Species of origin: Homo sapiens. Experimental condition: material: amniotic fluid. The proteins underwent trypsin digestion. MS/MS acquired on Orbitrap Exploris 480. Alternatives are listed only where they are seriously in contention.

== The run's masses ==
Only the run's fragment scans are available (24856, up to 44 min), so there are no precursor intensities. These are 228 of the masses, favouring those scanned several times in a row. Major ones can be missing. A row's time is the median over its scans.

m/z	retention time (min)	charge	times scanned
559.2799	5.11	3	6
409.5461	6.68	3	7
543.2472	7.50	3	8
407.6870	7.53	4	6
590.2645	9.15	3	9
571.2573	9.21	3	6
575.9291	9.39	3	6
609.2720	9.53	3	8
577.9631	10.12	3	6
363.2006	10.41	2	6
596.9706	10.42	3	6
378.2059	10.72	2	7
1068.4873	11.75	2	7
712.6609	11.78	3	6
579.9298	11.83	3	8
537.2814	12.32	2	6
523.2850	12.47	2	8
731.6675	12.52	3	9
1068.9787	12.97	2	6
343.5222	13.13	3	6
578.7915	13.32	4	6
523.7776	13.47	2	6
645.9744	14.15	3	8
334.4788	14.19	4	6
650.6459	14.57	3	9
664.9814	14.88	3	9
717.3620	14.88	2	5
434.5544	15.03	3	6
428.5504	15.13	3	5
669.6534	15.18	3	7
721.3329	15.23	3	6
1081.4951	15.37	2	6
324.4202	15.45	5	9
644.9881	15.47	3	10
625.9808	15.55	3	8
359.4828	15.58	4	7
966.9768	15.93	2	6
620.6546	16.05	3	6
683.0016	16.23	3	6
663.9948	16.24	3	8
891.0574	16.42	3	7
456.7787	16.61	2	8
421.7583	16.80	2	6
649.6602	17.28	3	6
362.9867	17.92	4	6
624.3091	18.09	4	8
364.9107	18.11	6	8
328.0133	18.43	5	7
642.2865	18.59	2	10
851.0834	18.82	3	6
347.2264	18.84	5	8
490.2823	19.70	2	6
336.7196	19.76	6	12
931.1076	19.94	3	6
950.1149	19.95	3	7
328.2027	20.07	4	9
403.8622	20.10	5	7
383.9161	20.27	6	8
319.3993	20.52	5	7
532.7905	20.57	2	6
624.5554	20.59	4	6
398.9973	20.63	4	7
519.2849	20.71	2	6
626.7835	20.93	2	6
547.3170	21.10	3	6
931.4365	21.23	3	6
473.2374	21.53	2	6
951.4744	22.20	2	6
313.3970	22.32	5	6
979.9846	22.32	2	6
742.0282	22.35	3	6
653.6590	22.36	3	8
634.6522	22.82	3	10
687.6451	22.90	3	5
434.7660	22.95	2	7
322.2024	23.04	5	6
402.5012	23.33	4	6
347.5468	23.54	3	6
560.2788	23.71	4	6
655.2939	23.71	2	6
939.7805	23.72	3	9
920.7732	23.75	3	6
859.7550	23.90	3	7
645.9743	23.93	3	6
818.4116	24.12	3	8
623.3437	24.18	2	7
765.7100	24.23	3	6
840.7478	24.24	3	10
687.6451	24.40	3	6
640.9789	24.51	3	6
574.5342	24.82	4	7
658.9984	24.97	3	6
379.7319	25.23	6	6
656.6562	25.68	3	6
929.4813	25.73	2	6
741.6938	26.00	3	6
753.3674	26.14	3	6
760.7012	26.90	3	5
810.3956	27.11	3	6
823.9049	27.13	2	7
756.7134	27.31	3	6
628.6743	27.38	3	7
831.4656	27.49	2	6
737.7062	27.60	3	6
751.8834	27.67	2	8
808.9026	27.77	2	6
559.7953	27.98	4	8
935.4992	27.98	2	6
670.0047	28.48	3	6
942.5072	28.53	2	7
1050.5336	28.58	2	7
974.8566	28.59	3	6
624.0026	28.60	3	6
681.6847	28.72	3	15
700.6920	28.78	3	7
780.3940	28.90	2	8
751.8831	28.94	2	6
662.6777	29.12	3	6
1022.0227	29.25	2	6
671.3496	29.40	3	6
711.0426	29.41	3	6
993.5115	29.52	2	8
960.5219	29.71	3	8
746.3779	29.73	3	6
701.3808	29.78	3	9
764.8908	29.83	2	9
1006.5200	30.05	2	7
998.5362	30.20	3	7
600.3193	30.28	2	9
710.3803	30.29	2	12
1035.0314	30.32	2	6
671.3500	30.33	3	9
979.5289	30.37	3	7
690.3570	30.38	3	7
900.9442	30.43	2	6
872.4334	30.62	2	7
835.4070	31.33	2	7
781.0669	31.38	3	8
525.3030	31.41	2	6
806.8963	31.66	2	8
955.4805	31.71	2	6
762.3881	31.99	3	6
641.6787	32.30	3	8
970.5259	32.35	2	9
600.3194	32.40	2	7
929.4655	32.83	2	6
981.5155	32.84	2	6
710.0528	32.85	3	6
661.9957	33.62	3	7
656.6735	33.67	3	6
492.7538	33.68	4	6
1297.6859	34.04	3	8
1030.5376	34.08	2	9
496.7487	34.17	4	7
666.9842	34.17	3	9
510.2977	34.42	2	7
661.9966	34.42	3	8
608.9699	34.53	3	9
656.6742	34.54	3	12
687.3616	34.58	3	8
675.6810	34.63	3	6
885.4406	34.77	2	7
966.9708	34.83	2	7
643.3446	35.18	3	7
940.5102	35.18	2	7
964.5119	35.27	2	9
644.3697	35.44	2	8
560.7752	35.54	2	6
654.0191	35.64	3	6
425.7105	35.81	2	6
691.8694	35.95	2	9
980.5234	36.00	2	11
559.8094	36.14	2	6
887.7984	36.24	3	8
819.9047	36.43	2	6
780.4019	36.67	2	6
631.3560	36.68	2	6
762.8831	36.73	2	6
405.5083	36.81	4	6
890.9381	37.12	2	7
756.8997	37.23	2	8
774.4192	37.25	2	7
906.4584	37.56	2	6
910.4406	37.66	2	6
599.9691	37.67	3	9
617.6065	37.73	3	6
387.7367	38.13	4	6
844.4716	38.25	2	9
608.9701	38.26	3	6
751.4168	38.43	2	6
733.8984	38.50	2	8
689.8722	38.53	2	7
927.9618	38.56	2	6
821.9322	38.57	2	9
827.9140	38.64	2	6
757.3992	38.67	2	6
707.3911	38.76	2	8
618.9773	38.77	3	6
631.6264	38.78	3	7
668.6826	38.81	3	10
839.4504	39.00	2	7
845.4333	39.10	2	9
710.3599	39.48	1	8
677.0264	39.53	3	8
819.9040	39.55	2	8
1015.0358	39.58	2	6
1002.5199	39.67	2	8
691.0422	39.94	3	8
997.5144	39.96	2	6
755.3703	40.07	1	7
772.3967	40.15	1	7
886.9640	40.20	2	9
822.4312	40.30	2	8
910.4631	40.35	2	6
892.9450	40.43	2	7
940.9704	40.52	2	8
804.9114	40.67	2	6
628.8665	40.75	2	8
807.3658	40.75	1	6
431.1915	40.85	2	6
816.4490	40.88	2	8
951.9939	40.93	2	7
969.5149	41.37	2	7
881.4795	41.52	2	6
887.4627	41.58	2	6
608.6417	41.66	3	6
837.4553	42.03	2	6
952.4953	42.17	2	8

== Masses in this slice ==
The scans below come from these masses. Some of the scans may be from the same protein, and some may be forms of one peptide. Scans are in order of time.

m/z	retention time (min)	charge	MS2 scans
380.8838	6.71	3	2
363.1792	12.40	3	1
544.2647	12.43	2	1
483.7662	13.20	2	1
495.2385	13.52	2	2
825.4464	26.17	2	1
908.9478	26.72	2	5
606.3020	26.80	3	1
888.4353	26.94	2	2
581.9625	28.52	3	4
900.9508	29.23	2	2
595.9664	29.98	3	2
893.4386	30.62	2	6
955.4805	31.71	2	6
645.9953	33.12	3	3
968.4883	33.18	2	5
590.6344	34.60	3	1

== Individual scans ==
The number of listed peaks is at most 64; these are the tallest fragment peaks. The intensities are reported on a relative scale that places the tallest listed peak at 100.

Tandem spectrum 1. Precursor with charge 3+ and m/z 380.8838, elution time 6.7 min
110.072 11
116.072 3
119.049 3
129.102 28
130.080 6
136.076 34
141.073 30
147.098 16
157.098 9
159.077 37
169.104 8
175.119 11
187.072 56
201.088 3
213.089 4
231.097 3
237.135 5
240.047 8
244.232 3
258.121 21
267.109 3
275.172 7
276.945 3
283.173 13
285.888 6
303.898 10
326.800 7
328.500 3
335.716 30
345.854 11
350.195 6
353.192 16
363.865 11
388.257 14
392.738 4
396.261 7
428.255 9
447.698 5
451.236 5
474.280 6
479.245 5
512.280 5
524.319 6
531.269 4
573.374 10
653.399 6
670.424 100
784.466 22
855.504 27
Assignment: VGEANPK[+57.0215]LQK (good)
From: Carbonic anhydrase 1 (CA1, P00915)
Peak annotations: y5 (670.42); GE internal (187.07); GE-CO internal (159.08); y5 2+ (335.72); a2 (129.10); y7 (855.50); y6 (784.47); y3 (388.26); y4 (573.37); y7 2+ (428.26); b2 (157.10); PK[+57.0215]L internal (396.26); y2 (275.17); PK[+57.0215]LQ internal (524.32); y5-NH3 (653.40); y9-H2O 2+ (512.28); y6 2+ (392.74); EA internal (201.09)

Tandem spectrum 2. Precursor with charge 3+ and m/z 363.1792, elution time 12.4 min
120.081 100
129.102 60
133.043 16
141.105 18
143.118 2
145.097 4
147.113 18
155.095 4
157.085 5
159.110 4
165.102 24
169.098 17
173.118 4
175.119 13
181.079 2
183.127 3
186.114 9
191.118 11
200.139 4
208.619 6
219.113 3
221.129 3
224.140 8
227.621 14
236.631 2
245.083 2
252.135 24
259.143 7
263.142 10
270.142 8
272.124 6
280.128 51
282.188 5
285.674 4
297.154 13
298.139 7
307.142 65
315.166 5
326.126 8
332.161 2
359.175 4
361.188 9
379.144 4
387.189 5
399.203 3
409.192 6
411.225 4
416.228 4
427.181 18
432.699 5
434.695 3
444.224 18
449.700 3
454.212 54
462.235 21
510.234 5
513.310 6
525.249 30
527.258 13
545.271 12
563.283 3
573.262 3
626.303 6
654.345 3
Assignment: EK[+57.0215]FTAFC[+57.0215]K (tentative); or [+57.0215]-EKFTAFC[+57.0215]K (speculative); or E[+57.0215]KFTAFC[+57.0215]K (speculative)
From: Prostaglandin-H2 D-isomerase (PTGDS, P41222), if the peptide is right
Peak annotations (top candidate): F immonium (120.08); y2 (307.14); y1-H2O (129.10); y3 (454.21); y4 (525.25); b3 (462.24); y1 (147.11); b3-H2O (444.22); C(cam) immonium (133.04); b2-H2O (297.15); b4-H2O (545.27); AF-CO internal (191.12); b2-NH3 (298.14); y5 (626.30); b2 (315.17); y6 2+ (387.19); AFC[+57.0215] internal (379.14); b4 (563.28); AF internal (219.11)

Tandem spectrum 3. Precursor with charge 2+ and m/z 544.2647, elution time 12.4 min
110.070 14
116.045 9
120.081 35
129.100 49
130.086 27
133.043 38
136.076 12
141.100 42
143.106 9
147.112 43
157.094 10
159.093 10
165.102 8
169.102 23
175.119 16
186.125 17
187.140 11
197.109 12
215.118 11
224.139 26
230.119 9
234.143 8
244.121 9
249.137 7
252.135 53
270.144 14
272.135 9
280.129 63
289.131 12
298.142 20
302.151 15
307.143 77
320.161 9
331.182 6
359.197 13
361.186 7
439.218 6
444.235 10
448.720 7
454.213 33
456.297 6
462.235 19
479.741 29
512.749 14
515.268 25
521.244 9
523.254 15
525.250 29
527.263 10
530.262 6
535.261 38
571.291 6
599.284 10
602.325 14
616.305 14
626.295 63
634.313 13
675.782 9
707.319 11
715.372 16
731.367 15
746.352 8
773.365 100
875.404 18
Assignment: EK[+57.0215]FTAFC[+57.0215]K (fair); or [+57.0215]-EKFTAFC[+57.0215]K (speculative)
From: Prostaglandin-H2 D-isomerase (PTGDS, P41222), if the peptide is right
Peak annotations (top candidate): y6 (773.37); y2 (307.14); y5 (626.30); y1-H2O (129.10); y1 (147.11); p-H2O 2+ (535.26); C(cam) immonium (133.04); F immonium (120.08); y3 (454.21); y4 (525.25); y7 2+ (479.74); y1-NH3 (130.09); b2-NH3 (298.14); b3 (462.24); FTA-H2O internal (302.15); b5-H2O (616.31); b5 (634.31); y2-H2O (289.13); FTA internal (320.16)

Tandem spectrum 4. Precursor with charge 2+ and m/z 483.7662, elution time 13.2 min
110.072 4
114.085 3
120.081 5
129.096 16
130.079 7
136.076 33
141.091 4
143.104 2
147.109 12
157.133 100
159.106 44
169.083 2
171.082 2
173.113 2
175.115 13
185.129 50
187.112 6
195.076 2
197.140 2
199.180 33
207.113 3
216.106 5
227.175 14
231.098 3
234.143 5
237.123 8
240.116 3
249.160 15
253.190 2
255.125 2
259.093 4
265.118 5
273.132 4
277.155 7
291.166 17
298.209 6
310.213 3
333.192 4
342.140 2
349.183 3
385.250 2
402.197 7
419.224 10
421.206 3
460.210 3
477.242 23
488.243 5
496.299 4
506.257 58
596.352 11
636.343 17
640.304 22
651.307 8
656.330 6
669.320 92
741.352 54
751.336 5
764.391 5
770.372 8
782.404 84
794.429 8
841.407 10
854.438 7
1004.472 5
Assignment: ALLYSQGSK (firm)
From: Prostaglandin-H2 D-isomerase (PTGDS, P41222)
Peak annotations: a2 (157.13); y6 (669.32); y7 (782.40); y5 (506.26); b2 (185.13); LL-CO internal (199.18); Y immonium (136.08); y3 (291.17); LY-CO internal (249.16); LL internal (227.18); y4 (419.22); y6-H2O (651.31); y4-NH3 (402.20); LY internal (277.16); b3 (298.21); y7-H2O (764.39); y5-H2O (488.24); y2 (234.14)

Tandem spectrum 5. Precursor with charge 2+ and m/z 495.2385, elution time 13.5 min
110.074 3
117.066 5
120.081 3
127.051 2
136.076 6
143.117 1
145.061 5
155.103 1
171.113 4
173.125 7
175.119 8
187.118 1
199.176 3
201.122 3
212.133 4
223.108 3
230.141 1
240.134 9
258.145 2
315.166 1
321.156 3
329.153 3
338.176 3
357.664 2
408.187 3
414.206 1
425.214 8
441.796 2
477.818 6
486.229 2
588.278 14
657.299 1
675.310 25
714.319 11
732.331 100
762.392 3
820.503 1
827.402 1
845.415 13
Assignment: GSLGSYSYR (firm)
From: Prostaglandin-H2 D-isomerase (PTGDS, P41222)
Peak annotations: y6 (732.33); y5 (675.31); y4 (588.28); y7 (845.42); y6-H2O (714.32); b3-H2O (240.13); y3 (425.21); y1 (175.12); Y immonium (136.08); b2 (145.06); a2 (117.07); LG internal (171.11); y5-H2O 2+ (329.15); SL internal (201.12); y3-NH3 (408.19); y2-NH3 (321.16); b2-H2O (127.05); b3 (258.15); p-H2O 2+ (486.23); y6-H2O 2+ (357.66); y7-H2O 2+ (414.21); LG-CO internal (143.12); b4 (315.17); y7-H2O (827.40); y5-H2O (657.30)

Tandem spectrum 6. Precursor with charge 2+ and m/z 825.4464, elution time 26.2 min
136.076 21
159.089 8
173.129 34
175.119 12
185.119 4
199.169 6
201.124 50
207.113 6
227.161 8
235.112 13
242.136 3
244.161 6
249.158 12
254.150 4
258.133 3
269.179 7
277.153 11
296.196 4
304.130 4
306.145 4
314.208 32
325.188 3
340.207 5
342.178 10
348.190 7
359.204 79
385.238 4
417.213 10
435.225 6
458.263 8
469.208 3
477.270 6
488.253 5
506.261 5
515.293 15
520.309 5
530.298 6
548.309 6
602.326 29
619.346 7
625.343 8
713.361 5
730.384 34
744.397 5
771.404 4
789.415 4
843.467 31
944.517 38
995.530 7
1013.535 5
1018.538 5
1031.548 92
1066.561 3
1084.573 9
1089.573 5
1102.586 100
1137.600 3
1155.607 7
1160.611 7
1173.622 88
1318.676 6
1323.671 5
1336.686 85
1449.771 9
Assignment: unknown

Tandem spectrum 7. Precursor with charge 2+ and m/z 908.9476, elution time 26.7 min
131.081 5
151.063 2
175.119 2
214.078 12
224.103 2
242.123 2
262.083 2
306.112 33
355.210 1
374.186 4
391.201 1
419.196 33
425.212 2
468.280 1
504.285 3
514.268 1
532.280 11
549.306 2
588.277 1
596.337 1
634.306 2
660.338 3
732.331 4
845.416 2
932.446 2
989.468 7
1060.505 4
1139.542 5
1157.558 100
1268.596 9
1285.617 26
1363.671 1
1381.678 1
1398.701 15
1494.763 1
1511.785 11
Relative to scan 5, the neutral mass is about 827.42 Da heavier. The peaks in common include scan 5's y1, y3, y4, y6 and y7.
Assignment: [+57.0215]-TM[+15.9949]LLQPAGSLGSYSYR (fair)
From: Prostaglandin-H2 D-isomerase (PTGDS, P41222), if the peptide is right
Peak annotations: y11 (1157.56); b2 (306.11); b3 (419.20); y12 (1285.62); y13 (1398.70); b4 (532.28); y14 (1511.79); y12-NH3 (1268.60); y9 (989.47); y11-H2O (1139.54); a1 (131.08); y6 (732.33); y10 (1060.51); a4 (504.29); b5 (660.34); y7 (845.42); y8 (932.45); y1 (175.12); y12-H2O 2+ (634.31); y3 (425.21); a3 (391.20); b5-CH4SO (596.34); y14-NH3 (1494.76); b4-CH4SO (468.28); y13-NH3 (1381.68); b4-H2O (514.27); y4 (588.28)

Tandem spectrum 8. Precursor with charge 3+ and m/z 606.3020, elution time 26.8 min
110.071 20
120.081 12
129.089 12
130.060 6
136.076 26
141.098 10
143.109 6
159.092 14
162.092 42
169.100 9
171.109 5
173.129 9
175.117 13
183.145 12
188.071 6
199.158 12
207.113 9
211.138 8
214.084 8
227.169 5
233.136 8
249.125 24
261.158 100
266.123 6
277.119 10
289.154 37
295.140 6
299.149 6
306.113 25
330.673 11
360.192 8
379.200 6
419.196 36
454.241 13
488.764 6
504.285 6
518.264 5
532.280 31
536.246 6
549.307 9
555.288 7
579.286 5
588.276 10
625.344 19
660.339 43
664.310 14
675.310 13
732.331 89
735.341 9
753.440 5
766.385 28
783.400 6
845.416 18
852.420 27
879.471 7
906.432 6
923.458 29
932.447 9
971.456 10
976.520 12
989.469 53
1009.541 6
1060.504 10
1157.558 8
Against scan 5, this peptide measures about 827.42 Da heavier. The peaks in common include scan 5's y1, y4, y5, y6 and y7.
Assignment: [+57.0215]-TM[+15.9949]LLQPAGSLGSYSYR (good)
From: Prostaglandin-H2 D-isomerase (PTGDS, P41222)
Peak annotations: y6 (732.33); y9 (989.47); b5 (660.34); b3 (419.20); b4 (532.28); Y immonium (136.08); b2 (306.11); y7 (845.42); y5 (675.31); y1 (175.12); y4 (588.28); y10 (1060.50); y9-H2O (971.46); y8 (932.45); y11 (1157.56); a4 (504.29); y11 2+ (579.29)

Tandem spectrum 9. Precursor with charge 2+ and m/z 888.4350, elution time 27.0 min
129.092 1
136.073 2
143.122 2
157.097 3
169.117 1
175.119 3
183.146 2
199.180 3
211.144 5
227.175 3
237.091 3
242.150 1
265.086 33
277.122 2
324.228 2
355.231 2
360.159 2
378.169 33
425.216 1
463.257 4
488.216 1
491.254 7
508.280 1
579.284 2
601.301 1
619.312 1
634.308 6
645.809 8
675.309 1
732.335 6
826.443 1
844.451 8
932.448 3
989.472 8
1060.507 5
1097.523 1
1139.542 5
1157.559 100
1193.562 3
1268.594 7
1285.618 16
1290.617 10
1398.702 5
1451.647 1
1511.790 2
Against scan 8, this peptide measures about 41.03 Da lighter. Recurring here: that scan's y1, y5, y6, y8, y9, y10, y11 and y11 2+. Moved by the same mass: that scan's b2 to 265.09, b3 to 378.17, b4 to 491.25, b5 to 619.31.
Assignment: TM[+31.9898]LLQPAGSLGSYSYR (good)
From: Prostaglandin-H2 D-isomerase (PTGDS, P41222)
Peak annotations: y11 (1157.56); b2 (265.09); b3 (378.17); y12 (1285.62); y9 (989.47); y12-NH3 (1268.59); b4 (491.25); y6 (732.34); y12-H2O 2+ (634.31); y13 (1398.70); y10 (1060.51); y11-H2O (1139.54); a4 (463.26); y1 (175.12); LL internal (227.18); a2 (237.09); LL-CO internal (199.18); y8 (932.45); y11 2+ (579.28); M[+31.9898]L internal (277.12); y14 (1511.79); b3-H2O (360.16); LQ internal (242.15); b5 (619.31); y5 (675.31); b5-H2O (601.30); y3 (425.22)

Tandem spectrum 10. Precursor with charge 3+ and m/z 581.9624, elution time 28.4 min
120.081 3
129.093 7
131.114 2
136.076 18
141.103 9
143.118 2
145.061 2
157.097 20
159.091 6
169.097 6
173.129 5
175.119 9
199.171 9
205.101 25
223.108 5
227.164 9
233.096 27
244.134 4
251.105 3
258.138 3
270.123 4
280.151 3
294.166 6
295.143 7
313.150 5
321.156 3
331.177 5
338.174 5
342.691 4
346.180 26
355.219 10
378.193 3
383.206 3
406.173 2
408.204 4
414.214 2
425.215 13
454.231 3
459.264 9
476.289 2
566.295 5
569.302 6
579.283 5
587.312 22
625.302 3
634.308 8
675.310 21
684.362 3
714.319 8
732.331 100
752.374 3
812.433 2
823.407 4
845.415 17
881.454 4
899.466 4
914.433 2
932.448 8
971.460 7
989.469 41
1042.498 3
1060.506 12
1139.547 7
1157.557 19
Relative to scan 9, the neutral mass is about 31.99 Da lighter. Recurring here: that scan's y3, y5, y6, y8, y9, y10, y11 and y11 2+. Moved by the same mass: scan 9's b2 to 233.10, b3 to 346.18, b4 to 459.26.
Assignment: TMLLQPAGSLGSYSYR (firm)
From: Prostaglandin-H2 D-isomerase (PTGDS, P41222)
Peak annotations: y6 (732.33); y9 (989.47); b2 (233.10); b3 (346.18); a2 (205.10); y5 (675.31); y11 (1157.56); Y immonium (136.08); y7 (845.42); y3 (425.22); y10 (1060.51); b4 (459.26); PA-CO internal (141.10); y1 (175.12); y8 (932.45); y6-H2O (714.32); y12-H2O 2+ (634.31); y11-H2O (1139.55); y9-H2O (971.46); PA internal (169.10); y11 2+ (579.28); SY-CO internal (223.11); PAGS internal (313.15); b9-H2O (881.45); b9 (899.47); y2-NH3 (321.16); y10-H2O (1042.50); SY internal (251.11); b8 (812.43); GS internal (145.06); y8-H2O (914.43)

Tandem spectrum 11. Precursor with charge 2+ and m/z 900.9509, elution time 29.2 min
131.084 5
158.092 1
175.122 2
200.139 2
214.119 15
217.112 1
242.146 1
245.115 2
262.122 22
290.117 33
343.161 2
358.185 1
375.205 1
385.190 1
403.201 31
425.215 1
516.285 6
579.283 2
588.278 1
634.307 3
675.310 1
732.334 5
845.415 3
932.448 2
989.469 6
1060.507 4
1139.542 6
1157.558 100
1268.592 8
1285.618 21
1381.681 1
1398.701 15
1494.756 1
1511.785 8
Against scan 10, this peptide measures about 57.02 Da heavier. The peaks in common include scan 10's y5, y6, y7, y8, y9, y10, y11 and y11 2+. Shifted by that mass: scan 10's b2 to 290.12, b3 to 403.20, b4 to 516.29.
Assignment: [+57.0215]-TMLLQPAGSLGSYSYR (tentative); or TM[+57.0215]LLQPAGSLGSYSYR (speculative)
From: Prostaglandin-H2 D-isomerase (PTGDS, P41222), if the peptide is right
Peak annotations (top candidate): y11 (1157.56); b2 (290.12); b3 (403.20); a2 (262.12); y12 (1285.62); y13 (1398.70); y14 (1511.79); y12-NH3 (1268.59); b4 (516.29); y9 (989.47); y11-H2O (1139.54); y6 (732.33); y10 (1060.51); y12-H2O 2+ (634.31); y7 (845.42); y8 (932.45); y11 2+ (579.28); y1-NH3 (158.09); y14-NH3 (1494.76); y13-NH3 (1381.68); y3 (425.22); y4 (588.28); b3-H2O (385.19); a3 (375.21); y5 (675.31)

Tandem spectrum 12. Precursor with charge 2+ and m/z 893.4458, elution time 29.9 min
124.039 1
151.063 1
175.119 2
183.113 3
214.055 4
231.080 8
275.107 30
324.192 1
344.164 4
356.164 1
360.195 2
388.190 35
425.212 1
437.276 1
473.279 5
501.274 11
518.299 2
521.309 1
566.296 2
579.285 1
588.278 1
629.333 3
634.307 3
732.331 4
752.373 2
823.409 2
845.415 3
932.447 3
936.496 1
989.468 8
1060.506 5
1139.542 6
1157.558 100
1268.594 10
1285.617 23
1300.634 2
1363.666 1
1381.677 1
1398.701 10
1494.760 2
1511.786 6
Relative to scan 8, the neutral mass is about 31.01 Da lighter. Recurring here: that scan's y4, y6, y7, y8, y9, y10, y11 and y11 2+. Shifted by that mass: scan 8's b2 to 275.11, b3 to 388.19, b4 to 501.27, b5 to 629.33.
Assignment: [+26.0157]-TM[+15.9949]LLQPAGSLGSYSYR (good)
From: Prostaglandin-H2 D-isomerase (PTGDS, P41222)
Peak annotations: y11 (1157.56); b3 (388.19); b2 (275.11); y12 (1285.62); b4 (501.27); y13 (1398.70); y12-NH3 (1268.59); y9 (989.47); y14 (1511.79); y11-H2O (1139.54); a4 (473.28); y10 (1060.51); y6 (732.33); y12-H2O 2+ (634.31); b5 (629.33); y7 (845.42); y8 (932.45); a3 (360.20); y1 (175.12); y14-NH3 (1494.76); y3 (425.21); b3-CH4SO (324.19); y13-NH3 (1381.68); y11 2+ (579.29); y4 (588.28); b4-CH4SO (437.28)

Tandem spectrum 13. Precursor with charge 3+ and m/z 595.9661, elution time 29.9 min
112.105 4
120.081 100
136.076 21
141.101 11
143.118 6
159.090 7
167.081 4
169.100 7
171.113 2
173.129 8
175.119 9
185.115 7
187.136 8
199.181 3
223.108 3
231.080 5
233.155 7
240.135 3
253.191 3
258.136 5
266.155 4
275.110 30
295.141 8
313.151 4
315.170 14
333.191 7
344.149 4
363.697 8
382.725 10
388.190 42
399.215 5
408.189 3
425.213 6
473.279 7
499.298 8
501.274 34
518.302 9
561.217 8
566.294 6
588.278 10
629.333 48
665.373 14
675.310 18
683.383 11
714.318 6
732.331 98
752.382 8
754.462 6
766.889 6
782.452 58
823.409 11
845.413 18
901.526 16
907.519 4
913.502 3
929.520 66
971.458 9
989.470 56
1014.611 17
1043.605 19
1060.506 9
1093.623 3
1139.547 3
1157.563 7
Relative to scan 10, this peptide measures about 42.01 Da heavier. The peaks in common include that scan's y1, y3, y5, y6, y7, y9, y10 and y11. Shifted by that mass: scan 10's b2 to 275.11, b3 to 388.19, b4 to 501.27.
Assignment: [+42.0106]-TMLLQPAGSLGSYSYR (good)
From: Prostaglandin-H2 D-isomerase (PTGDS, P41222)
Peak annotations: y6 (732.33); y9 (989.47); b5 (629.33); b3 (388.19); b4 (501.27); b2 (275.11); Y immonium (136.08); y7 (845.41); y5 (675.31); y4 (588.28); y1 (175.12); y10 (1060.51); y9-H2O (971.46); a4 (473.28); y11 (1157.56); y6-H2O (714.32); y3 (425.21); LG-CO internal (143.12); PAGS internal (313.15); y3-NH3 (408.19); y11-H2O (1139.55); LG internal (171.11)

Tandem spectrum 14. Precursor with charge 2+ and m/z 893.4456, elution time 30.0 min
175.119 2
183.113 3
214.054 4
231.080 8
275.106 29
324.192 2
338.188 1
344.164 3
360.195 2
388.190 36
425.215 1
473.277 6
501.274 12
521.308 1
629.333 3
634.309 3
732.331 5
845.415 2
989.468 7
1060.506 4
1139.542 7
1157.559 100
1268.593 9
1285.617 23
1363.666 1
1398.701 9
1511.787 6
The same neutral mass as scan 13, in a different charge state and at about the same time. Shared peaks include scan 13's b5, y1, y3, y6, y7, y9, y10 and y11.
Assignment: [+42.0106]-TMLLQPAGSLGSYSYR (good)
From: Prostaglandin-H2 D-isomerase (PTGDS, P41222)
Peak annotations: y11 (1157.56); b3 (388.19); b2 (275.11); y12 (1285.62); b4 (501.27); y13 (1398.70); y12-NH3 (1268.59); y9 (989.47); y11-H2O (1139.54); y14 (1511.79); a4 (473.28); y6 (732.33); y10 (1060.51); y12-H2O 2+ (634.31); b5 (629.33); a3 (360.20); y7 (845.42); y1 (175.12); y3 (425.22)

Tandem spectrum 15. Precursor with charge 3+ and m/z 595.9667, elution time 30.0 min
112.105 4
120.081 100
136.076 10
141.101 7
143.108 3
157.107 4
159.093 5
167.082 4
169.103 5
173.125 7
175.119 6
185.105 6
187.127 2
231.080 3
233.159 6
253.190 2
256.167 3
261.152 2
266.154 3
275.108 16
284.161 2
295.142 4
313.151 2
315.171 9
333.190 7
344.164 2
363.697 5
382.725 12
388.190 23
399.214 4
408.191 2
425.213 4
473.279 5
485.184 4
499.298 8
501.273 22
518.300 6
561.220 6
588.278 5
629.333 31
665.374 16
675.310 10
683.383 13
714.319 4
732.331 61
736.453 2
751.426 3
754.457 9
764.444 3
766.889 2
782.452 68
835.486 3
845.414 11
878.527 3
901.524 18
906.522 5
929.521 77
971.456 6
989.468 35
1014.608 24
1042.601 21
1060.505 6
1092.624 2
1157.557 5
The same neutral mass as scan 12, in a different charge state and at about the same time. The peaks in common include that scan's y1, y3, y4, y6, y7, y9, y10 and y11.
Assignment: [+26.0157]-TM[+15.9949]LLQPAGSLGSYSYR (good)
From: Prostaglandin-H2 D-isomerase (PTGDS, P41222)
Peak annotations: y6 (732.33); y9 (989.47); b5 (629.33); b3 (388.19); b4 (501.27); b2 (275.11); y7 (845.41); y5 (675.31); Y immonium (136.08); y1 (175.12); y10 (1060.51); y9-H2O (971.46); y4 (588.28); a4 (473.28); y11 (1157.56); y1-H2O (157.11); y3 (425.21); y6-H2O (714.32); PAGS internal (313.15); y3-NH3 (408.19)

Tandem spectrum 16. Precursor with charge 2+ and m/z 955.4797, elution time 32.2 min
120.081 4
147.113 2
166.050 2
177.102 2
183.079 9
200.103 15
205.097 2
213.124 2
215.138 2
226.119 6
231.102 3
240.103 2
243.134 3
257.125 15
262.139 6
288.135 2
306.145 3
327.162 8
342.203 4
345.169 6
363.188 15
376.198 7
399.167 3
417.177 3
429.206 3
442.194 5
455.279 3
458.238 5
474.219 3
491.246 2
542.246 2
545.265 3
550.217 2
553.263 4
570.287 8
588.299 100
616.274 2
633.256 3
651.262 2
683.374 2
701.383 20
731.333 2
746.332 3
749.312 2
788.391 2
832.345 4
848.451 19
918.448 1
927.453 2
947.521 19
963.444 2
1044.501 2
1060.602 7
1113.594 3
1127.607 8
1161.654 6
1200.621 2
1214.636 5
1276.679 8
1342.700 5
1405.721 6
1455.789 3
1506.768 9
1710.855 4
Assignment: AQGFTEDTIVFLPQTDK (firm)
From: Prostaglandin-H2 D-isomerase (PTGDS, P41222)
Peak annotations: y5 (588.30); y6 (701.38); y7 (848.45); y8 (947.52); b2 (200.10); y3 (363.19); b3 (257.13); y13 (1506.77); b2-NH3 (183.08); y5-H2O (570.29); y11 (1276.68); y9 (1060.60); y12 (1405.72); PQ internal (226.12); y2 (262.14); y10 (1161.65); PQTD internal (442.19); y15 (1710.86); F immonium (120.08); b8-H2O (832.35); y4-NH3 (474.22); GFT internal (306.15); GFT-H2O internal (288.14); y4 (491.25); y6-H2O (683.37); y1 (147.11); TI internal (215.14); b9 (963.44); GF internal (205.10); b7 (749.31); GF-CO internal (177.10); b10-H2O (1044.50); b6-H2O (616.27)

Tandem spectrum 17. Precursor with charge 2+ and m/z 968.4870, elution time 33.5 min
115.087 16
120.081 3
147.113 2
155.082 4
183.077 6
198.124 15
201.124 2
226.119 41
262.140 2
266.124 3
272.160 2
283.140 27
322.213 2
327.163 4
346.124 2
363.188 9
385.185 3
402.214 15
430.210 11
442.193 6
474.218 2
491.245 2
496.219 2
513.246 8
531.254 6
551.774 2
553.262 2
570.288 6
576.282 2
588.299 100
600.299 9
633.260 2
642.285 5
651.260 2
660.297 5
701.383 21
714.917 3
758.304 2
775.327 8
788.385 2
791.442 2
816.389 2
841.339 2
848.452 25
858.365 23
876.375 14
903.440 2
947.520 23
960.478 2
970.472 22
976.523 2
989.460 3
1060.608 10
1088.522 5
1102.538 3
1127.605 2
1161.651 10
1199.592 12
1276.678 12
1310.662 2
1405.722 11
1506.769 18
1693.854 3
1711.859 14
Against scan 16, this peptide measures about 26.01 Da heavier. Recurring here: scan 16's y6, y7, y8, y9, y10, y11, y12 and y13. Moved by the same mass: scan 16's b2 to 226.12, b3 to 283.14, b7 to 775.33, b9 to 989.46.
Assignment: [+26.0157]-AQGFTEDTIVFLPQTDK (good)
From: Prostaglandin-H2 D-isomerase (PTGDS, P41222)
Peak annotations: y5 (588.30); b2 (226.12); b3 (283.14); y7 (848.45); y8 (947.52); b8-H2O (858.37); y6 (701.38); y13 (1506.77); a4 (402.21); a2 (198.12); b8 (876.38); y11 (1276.68); b4 (430.21); y12 (1405.72); y9 (1060.61); y10 (1161.65); y3 (363.19); b5-H2O (513.25); b7 (775.33); PQTD internal (442.19); y5-H2O (570.29); b5 (531.25); b6 (660.30); b6-H2O (642.29); b10 (1088.52); b9 (989.46); F immonium (120.08); y4 (491.25); b7-NH3 (758.30); y1 (147.11); y2 (262.14); TED internal (346.12); y4-NH3 (474.22)

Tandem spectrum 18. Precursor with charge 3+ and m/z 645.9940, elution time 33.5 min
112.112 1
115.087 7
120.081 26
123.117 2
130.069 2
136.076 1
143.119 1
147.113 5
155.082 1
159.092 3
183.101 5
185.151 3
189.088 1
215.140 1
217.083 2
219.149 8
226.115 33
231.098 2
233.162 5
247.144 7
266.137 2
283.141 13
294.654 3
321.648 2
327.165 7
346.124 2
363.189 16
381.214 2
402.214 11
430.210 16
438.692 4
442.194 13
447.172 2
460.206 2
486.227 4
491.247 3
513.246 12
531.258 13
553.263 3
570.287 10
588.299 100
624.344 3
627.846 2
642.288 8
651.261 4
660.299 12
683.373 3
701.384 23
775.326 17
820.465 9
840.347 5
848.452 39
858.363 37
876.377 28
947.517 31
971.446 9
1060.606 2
Same neutral mass as scan 17, at another charge and at about the same time. The peaks in common include scan 17's y1, y3, y4, y5, y6, y7, y8 and y9.
Assignment: [+26.0157]-AQGFTEDTIVFLPQTDK (good)
From: Prostaglandin-H2 D-isomerase (PTGDS, P41222)
Peak annotations: y5 (588.30); y7 (848.45); b8-H2O (858.36); y8 (947.52); b8 (876.38); F immonium (120.08); y6 (701.38); b7 (775.33); y3 (363.19); b4 (430.21); b5 (531.26); b3 (283.14); PQTD internal (442.19); b5-H2O (513.25); b6 (660.30); a4 (402.21); y5-H2O (570.29); b9-H2O (971.45); b6-H2O (642.29); VF-CO internal (219.15); PQT internal (327.17); VF internal (247.14); y1 (147.11); y4 (491.25); y6-H2O (683.37); y5 2+ (294.65); TED internal (346.12); y9 (1060.61); TEDT internal (447.17); DT internal (217.08); TE internal (231.10); DT-CO internal (189.09); TI internal (215.14)

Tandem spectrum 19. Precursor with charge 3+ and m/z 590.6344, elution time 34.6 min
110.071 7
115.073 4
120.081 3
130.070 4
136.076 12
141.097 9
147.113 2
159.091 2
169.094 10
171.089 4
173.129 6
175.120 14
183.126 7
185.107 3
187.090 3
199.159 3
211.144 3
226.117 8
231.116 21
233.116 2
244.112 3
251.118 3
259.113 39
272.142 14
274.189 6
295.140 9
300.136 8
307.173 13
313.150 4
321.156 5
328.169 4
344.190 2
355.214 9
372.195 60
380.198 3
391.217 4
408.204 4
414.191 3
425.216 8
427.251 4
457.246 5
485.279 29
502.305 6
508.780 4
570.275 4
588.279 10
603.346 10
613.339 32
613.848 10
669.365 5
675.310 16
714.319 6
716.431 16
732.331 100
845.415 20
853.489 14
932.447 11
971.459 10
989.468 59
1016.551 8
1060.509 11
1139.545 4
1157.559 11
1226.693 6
Compared with scan 12, the neutral mass is about 16.00 Da lighter. Recurring here: scan 12's y3, y4, y6, y7, y8, y9, y10 and y11. Shifted by that mass: that scan's b2 to 259.11, b3 to 372.20, b4 to 485.28, b5 to 613.34.
Assignment: [+26.0157]-TMLLQPAGSLGSYSYR (good)
From: Prostaglandin-H2 D-isomerase (PTGDS, P41222)
Peak annotations: y6 (732.33); b3 (372.20); y9 (989.47); b2 (259.11); b5 (613.34); b4 (485.28); a2 (231.12); y7 (845.42); y5 (675.31); y1 (175.12); Y immonium (136.08); y10 (1060.51); y8 (932.45); y11 (1157.56); y4 (588.28); y9-H2O (971.46); QP internal (226.12); y3 (425.22); y6-H2O (714.32); y2-NH3 (321.16); y11-H2O (1139.55); PAGS internal (313.15)

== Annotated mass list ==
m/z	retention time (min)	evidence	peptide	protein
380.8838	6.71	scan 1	VGEANPK[+57.0215]LQK	CA1
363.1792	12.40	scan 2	EK[+57.0215]FTAFC[+57.0215]K (only a guess)	PTGDS, if the peptide is right
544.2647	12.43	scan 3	EK[+57.0215]FTAFC[+57.0215]K (uncertain)	PTGDS, if the peptide is right
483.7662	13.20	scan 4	ALLYSQGSK	PTGDS
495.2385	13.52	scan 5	GSLGSYSYR	PTGDS
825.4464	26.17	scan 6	unknown	-
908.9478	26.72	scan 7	[+57.0215]-TM[+15.9949]LLQPAGSLGSYSYR (uncertain)	PTGDS, if the peptide is right
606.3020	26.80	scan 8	[+57.0215]-TM[+15.9949]LLQPAGSLGSYSYR	PTGDS
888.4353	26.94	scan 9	TM[+31.9898]LLQPAGSLGSYSYR	PTGDS
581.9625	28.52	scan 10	TMLLQPAGSLGSYSYR	PTGDS
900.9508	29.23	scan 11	[+57.0215]-TMLLQPAGSLGSYSYR (uncertain)	PTGDS, if the peptide is right
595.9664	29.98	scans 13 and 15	[+42.0106]-TMLLQPAGSLGSYSYR	PTGDS
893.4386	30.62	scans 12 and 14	[+26.0157]-TM[+15.9949]LLQPAGSLGSYSYR	PTGDS
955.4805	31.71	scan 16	AQGFTEDTIVFLPQTDK	PTGDS
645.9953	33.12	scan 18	[+26.0157]-AQGFTEDTIVFLPQTDK	PTGDS
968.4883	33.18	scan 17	[+26.0157]-AQGFTEDTIVFLPQTDK	PTGDS
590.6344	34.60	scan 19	[+26.0157]-TMLLQPAGSLGSYSYR	PTGDS

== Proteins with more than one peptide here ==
- Scans 4, 5, 8, 9, 10, 12, 13, 14, 15, 16, 17, 18 and 19: 4 peptides of Prostaglandin-H2 D-isomerase (PTGDS, P41222). These scans cover residues 93-108, 129-137 and 169-185 of its 190 residues. Scans 2, 3, 7 and 11 may belong here too.